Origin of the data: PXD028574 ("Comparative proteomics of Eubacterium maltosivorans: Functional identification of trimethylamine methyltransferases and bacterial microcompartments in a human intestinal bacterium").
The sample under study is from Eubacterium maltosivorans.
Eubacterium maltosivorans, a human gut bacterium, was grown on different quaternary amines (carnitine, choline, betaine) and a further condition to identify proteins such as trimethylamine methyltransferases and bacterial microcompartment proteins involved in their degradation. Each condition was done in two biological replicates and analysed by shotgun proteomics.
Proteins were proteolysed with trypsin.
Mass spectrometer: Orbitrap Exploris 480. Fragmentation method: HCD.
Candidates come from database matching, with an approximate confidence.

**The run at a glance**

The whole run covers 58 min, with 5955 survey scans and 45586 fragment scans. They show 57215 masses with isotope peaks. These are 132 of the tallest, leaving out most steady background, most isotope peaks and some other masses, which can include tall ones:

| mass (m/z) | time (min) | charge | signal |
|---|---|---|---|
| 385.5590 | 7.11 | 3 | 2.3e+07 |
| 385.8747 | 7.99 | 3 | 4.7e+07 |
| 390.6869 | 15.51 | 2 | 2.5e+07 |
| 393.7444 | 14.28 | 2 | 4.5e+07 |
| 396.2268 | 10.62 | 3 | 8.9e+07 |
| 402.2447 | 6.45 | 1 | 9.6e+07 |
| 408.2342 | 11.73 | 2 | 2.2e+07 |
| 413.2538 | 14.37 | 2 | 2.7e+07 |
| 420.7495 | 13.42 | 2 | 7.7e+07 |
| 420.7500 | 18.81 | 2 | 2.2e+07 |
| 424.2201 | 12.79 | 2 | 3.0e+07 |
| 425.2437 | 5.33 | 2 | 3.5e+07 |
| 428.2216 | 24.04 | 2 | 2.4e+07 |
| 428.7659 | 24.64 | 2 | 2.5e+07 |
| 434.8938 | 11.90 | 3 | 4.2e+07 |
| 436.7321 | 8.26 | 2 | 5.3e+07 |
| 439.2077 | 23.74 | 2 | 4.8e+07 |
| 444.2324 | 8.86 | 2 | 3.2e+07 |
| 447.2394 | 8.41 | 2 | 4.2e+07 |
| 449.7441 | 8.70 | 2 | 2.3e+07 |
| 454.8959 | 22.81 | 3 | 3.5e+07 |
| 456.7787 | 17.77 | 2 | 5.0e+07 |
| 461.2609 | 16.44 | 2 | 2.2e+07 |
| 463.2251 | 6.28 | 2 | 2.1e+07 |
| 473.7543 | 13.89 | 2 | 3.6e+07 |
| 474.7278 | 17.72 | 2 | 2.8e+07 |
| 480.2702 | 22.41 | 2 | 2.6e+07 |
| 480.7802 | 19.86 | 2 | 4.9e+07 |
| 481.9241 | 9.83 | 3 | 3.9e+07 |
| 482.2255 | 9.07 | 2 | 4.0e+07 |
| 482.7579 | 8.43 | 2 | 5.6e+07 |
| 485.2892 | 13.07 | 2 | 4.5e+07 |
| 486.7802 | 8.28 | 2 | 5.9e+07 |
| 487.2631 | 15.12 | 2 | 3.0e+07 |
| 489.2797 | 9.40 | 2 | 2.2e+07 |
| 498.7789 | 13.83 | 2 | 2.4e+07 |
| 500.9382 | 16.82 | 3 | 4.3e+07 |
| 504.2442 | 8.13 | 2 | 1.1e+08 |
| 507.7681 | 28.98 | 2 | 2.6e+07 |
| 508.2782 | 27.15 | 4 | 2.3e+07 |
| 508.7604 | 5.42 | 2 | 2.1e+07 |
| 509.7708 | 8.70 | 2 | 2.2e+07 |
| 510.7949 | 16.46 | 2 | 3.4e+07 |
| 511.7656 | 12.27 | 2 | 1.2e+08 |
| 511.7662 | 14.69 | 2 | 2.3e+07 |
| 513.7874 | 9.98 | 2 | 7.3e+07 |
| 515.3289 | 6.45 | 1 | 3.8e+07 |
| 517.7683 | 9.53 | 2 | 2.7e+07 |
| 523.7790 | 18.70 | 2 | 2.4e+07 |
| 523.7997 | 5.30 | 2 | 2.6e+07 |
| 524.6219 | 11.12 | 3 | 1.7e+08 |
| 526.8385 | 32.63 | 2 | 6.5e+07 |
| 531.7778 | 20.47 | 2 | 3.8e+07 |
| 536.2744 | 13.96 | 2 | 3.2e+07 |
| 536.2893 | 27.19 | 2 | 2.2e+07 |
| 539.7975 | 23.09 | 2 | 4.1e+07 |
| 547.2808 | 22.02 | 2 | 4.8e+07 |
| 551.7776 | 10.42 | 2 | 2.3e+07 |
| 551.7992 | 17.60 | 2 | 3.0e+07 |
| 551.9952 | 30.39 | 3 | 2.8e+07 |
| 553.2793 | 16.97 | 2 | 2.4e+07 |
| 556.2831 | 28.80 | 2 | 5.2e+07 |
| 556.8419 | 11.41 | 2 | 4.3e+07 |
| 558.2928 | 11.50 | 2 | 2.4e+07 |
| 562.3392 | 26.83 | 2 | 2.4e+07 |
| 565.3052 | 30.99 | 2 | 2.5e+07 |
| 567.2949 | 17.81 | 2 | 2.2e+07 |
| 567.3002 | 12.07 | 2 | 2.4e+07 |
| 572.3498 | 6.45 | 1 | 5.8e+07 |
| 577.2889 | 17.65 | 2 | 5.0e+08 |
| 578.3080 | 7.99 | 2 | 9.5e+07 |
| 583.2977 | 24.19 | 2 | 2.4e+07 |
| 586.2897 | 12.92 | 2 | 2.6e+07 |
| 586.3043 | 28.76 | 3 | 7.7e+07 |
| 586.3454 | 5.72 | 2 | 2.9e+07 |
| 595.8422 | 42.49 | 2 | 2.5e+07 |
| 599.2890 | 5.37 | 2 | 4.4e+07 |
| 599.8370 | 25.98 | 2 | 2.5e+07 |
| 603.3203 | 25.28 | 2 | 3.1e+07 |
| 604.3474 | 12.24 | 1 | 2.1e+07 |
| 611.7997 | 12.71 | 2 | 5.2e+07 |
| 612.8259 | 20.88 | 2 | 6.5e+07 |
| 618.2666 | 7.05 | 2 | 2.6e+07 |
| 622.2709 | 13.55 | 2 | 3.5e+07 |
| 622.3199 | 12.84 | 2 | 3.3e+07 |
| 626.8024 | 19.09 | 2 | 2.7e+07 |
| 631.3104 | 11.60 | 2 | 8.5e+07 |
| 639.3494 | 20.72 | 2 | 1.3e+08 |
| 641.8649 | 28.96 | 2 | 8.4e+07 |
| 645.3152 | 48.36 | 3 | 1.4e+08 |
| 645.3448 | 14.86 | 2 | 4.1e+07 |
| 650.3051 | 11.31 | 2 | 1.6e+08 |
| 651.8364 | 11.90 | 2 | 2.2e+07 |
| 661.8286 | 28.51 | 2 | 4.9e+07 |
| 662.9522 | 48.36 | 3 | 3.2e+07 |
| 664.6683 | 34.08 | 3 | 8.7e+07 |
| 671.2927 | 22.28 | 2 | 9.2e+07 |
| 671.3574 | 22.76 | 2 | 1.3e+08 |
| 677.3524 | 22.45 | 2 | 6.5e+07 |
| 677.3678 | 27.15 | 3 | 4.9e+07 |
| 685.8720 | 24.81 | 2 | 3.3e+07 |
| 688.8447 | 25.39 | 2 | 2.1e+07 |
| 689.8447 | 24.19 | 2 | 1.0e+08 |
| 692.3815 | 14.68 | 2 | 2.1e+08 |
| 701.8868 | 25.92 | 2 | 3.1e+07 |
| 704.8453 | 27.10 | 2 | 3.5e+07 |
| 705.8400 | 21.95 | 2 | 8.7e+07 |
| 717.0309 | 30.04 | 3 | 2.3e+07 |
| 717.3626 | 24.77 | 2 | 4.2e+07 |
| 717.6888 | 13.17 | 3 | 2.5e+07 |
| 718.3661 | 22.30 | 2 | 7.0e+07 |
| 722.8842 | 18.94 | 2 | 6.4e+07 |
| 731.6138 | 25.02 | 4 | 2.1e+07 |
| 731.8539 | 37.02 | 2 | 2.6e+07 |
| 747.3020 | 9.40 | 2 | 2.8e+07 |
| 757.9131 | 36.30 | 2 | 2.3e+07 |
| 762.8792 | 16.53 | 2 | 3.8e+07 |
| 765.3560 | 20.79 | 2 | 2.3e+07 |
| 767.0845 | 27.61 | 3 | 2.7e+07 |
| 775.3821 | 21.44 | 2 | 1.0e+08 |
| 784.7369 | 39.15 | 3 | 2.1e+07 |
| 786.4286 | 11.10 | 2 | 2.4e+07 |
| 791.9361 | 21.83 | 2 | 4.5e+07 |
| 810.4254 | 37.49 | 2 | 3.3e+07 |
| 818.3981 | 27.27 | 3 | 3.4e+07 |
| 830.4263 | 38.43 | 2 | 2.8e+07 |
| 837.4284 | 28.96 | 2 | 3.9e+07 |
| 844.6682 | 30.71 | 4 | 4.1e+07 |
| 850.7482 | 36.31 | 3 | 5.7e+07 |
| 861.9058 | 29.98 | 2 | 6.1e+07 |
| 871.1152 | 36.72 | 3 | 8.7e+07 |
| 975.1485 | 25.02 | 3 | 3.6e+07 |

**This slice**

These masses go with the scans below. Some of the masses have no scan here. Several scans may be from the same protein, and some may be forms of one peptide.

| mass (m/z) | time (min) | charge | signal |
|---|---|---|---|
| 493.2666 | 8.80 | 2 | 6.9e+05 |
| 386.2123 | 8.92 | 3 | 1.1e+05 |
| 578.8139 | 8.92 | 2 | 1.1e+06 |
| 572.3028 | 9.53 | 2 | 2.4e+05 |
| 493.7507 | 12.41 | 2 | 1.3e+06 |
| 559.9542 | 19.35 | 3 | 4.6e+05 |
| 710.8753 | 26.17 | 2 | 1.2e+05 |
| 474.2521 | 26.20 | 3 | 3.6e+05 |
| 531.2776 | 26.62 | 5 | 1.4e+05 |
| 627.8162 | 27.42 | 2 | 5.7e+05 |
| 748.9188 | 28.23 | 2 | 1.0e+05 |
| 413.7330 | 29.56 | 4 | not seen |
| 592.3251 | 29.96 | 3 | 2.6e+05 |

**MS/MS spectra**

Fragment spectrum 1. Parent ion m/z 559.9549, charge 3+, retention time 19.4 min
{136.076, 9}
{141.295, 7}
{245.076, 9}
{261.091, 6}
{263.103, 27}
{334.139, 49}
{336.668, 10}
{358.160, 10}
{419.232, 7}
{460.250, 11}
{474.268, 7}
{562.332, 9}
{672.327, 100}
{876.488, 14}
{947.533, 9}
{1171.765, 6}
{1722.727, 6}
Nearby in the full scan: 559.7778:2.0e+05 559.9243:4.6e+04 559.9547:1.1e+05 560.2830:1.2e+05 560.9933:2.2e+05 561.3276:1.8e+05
Fragment ions: 562.33 -> y5+, 876.49 -> y9+, 947.53 -> y10+ +A, 474.27 -> y10++, 358.16 -> b3+ +LDE
ID: LDELMEASGGIGTTKR
Conf.: highly likely

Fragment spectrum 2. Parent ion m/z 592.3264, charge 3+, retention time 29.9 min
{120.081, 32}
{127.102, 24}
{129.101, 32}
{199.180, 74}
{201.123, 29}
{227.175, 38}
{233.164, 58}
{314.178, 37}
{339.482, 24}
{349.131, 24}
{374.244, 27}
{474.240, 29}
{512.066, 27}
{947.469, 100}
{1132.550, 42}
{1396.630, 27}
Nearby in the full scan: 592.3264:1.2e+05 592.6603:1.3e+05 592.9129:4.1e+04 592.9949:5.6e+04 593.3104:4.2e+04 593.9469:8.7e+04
Fragment ions: 947.47 -> y8+, 474.24 -> y8++, 1132.55 -> y11+ +GGA, 227.18 -> b2+ +II, 374.24 -> b3+ +F, 129.10 -> y1-H2O+, 199.18 -> a2+, 120.08 -> Imm-F
ID: IIFIGVGGAPAYGHQFK
Conf.: highly likely

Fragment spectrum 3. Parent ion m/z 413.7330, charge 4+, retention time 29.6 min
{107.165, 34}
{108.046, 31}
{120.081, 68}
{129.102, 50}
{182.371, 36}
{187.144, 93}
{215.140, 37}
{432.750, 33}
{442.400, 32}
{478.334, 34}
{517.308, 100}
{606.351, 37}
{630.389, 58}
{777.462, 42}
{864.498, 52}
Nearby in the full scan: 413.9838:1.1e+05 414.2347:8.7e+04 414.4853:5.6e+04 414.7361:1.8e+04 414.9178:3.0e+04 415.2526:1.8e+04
Fragment ions: 517.31 -> y4+, 630.39 -> y5+ +I, 777.46 -> y6+ +F, 864.50 -> y7+ +S, 432.75 -> y7++, 120.08 -> Imm-F
ID: VLNDKFASFIDKVR
Conf.: highly likely

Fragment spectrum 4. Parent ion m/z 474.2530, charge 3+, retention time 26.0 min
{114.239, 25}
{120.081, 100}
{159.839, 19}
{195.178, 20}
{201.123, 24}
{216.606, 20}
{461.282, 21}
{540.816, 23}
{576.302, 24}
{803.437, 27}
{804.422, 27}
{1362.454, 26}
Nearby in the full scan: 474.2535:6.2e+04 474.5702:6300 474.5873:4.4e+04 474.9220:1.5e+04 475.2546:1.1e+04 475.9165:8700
Fragment ions: 461.28 -> y4+, 576.30 -> y5+ +D, 803.44 -> y7+ +NL, 120.08 -> Imm-F
ID: FEDLLNLDSARK
Conf.: highly likely

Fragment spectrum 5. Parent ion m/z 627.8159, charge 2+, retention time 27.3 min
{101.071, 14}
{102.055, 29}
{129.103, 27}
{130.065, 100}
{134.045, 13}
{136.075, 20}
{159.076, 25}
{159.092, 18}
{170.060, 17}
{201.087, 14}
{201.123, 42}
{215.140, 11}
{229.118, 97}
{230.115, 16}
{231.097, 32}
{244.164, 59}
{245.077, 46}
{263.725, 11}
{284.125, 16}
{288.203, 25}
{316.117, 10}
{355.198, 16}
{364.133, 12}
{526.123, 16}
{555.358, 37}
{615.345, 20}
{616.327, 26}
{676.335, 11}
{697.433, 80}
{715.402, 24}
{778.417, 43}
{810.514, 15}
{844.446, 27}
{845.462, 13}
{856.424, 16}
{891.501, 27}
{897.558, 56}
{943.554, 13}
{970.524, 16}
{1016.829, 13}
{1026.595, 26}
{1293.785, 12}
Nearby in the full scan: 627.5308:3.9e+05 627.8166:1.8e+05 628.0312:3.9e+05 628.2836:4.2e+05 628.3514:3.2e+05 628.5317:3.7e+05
Fragment ions: 134.05 -> y1+ +D, 364.13 -> y3+ +TE, 355.20 -> b3+ +KPE, 615.35 -> b5+ +IF, 778.42 -> b6+ +Y, 891.50 -> b7+ +I, 245.08 -> y2-H2O+, 102.06 -> Imm-E, 136.08 -> Imm-Y
ID: KPEIFYITED
Conf.: almost certain

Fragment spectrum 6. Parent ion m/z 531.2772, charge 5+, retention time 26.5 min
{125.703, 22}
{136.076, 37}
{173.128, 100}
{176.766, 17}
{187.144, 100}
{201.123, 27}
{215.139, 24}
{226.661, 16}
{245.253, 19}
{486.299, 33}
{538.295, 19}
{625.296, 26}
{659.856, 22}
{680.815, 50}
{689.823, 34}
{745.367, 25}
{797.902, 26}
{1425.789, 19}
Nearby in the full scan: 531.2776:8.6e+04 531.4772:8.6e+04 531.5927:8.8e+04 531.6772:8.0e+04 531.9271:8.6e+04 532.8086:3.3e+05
Fragment ions: 486.30 -> y4+, 538.30 -> y9++, 797.90 -> y13++, 201.12 -> b2+ +TV, 173.13 -> a2+, 136.08 -> Imm-Y
ID: TVIDRTQMIYNLEDHSHIPNKK
Conf.: about even

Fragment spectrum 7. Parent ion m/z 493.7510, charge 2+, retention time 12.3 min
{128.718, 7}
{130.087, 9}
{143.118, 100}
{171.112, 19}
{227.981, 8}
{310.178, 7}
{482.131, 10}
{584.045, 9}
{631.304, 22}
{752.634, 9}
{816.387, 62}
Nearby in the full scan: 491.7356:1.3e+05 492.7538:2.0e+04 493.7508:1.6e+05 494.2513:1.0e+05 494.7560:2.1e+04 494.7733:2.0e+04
Fragment ions: 310.18 -> y2+ +YK, 631.30 -> y5+ +AYS, 816.39 -> y7+ +GQ, 171.11 -> b2+ +GI, 130.09 -> y1-NH3+, 143.12 -> a2+
ID: GIGQAYSYK
Conf.: highly likely

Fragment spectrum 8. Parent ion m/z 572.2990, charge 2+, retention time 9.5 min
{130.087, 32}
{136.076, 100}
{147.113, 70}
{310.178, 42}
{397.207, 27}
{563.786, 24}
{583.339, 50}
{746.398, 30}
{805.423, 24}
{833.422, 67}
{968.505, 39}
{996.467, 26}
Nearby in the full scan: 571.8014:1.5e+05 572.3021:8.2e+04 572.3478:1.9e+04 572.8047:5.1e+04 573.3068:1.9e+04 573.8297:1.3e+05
Fragment ions: 147.11 -> y1+ +K, 310.18 -> y2+ +Y, 397.21 -> y3+ +S, 583.34 -> b6+, 746.40 -> b7+ +Y, 833.42 -> b8+ +S, 130.09 -> y1-NH3+, 136.08 -> Imm-Y
ID: RGIGQAYSYK with an M+1 precursor
Conf.: more likely than not

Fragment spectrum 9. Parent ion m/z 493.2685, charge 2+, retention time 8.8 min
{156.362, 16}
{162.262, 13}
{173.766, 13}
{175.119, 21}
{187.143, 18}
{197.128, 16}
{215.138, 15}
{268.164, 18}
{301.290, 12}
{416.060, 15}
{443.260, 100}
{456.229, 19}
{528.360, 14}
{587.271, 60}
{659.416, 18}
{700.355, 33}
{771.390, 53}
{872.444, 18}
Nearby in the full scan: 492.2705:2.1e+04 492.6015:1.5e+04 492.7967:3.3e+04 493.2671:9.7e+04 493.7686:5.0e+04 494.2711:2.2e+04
Fragment ions: 175.12 -> y1+ +R, 456.23 -> y4+ +GSH, 587.27 -> y5+ +M, 700.36 -> y6+ +I, 771.39 -> y7+ +A, 872.44 -> y8+ +T, 215.14 -> b2+ +IT, 197.13 -> b2-H2O+, 268.16 -> b3-H2O+, 187.14 -> a2+
ID: ITAIMGSHR
Conf.: highly likely

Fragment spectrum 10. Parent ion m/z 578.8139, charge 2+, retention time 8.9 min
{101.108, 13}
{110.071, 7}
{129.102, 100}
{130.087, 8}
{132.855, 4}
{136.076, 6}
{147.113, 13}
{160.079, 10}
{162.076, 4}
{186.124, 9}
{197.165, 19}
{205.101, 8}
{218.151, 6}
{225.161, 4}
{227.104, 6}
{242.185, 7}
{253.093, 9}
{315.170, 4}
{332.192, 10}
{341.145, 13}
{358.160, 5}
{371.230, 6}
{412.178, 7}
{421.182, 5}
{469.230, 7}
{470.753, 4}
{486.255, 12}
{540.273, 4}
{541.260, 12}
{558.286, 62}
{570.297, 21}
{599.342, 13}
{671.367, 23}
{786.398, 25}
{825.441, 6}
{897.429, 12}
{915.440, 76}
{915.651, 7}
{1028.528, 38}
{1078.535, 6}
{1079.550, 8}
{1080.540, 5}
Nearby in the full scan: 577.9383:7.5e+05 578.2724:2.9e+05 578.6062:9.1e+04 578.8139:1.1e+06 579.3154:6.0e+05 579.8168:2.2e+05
Fragment ions: 147.11 -> y1+ +K, 218.15 -> y2+ +A, 332.19 -> y3+ +N, 558.29 -> y5+ +PE, 671.37 -> y6+ +L, 786.40 -> y7+ +D, 915.44 -> y8+ +E, 1028.53 -> y9+ +I, 242.19 -> b2+ +KI, 371.23 -> b3+ +E, 486.26 -> b4+ +D, 599.34 -> b5+ +L, 825.44 -> b7+ +PE, 129.10 -> y1-H2O+, 130.09 -> y1-NH3+, 315.17 -> y3-NH3+, 540.27 -> y5-H2O+, 541.26 -> y5-NH3+, 897.43 -> y8-H2O+, 225.16 -> b2-NH3+, 469.23 -> b4-NH3+, 101.11 -> a1+, 570.30 -> precursor-NH3++, 227.10 -> internal-PE, 341.15 -> internal-PEN, 358.16 -> internal-IED
ID: KIEDLPENAK
Conf.: almost certain

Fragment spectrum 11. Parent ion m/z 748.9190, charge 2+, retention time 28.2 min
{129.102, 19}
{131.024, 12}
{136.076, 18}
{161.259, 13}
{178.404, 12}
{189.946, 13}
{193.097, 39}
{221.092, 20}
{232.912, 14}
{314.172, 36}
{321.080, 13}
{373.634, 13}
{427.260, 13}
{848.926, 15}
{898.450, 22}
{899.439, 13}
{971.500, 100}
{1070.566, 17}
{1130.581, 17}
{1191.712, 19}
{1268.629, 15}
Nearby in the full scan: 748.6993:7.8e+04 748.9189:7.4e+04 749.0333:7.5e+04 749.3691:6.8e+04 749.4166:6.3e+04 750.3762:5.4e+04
Fragment ions: 971.50 -> y8+, 1070.57 -> y9+ +V, 314.17 -> b3+ +LEA, 427.26 -> b4+ +I
ID: LEAIVPVINNQMR
Conf.: highly likely

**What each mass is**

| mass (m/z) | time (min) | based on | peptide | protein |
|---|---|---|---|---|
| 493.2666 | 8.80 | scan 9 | ITAIMGSHR | Flavodoxin family protein (A0A4P9C9L5) |
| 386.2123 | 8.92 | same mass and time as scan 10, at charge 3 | KIEDLPENAK | purA |
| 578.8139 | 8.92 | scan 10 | KIEDLPENAK | purA |
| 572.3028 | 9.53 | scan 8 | RGIGQAYSYK with an M+1 precursor (uncertain) | purA, if the peptide is right |
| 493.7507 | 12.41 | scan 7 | GIGQAYSYK | purA |
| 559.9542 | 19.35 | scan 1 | LDELMEASGGIGTTKR | purA |
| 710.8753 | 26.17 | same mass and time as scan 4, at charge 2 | FEDLLNLDSARK | purA |
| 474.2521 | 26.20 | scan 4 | FEDLLNLDSARK | purA |
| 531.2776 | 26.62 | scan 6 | TVIDRTQMIYNLEDHSHIPNKK (uncertain) | Flavodoxin family protein (A0A4P9C9L5), if the peptide is right |
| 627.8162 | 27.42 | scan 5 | KPEIFYITED | Ferredoxin (A0A4P9C7S4) |
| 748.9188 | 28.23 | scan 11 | LEAIVPVINNQMR | purA |
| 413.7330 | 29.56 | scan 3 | VLNDKFASFIDKVR | - |
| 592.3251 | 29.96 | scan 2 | IIFIGVGGAPAYGHQFK | Flavodoxin family protein (A0A4P9C9L5) |

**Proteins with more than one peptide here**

- Scans 1, 4, 7, 10 and 11: 5 peptides of Adenylosuccinate synthetase (purA, A0A4P9C7V0). These scans cover residues 112-136, 144-155, 157-169 and 384-393 of its 421 residues. Scan 8 may belong here too.
- Scans 2 and 9: 2 peptides of Flavodoxin family protein (CPZ25_012965, A0A4P9C9L5). These scans cover residues 3-11 and 118-134 of its 185 residues. Scan 6 may belong here too.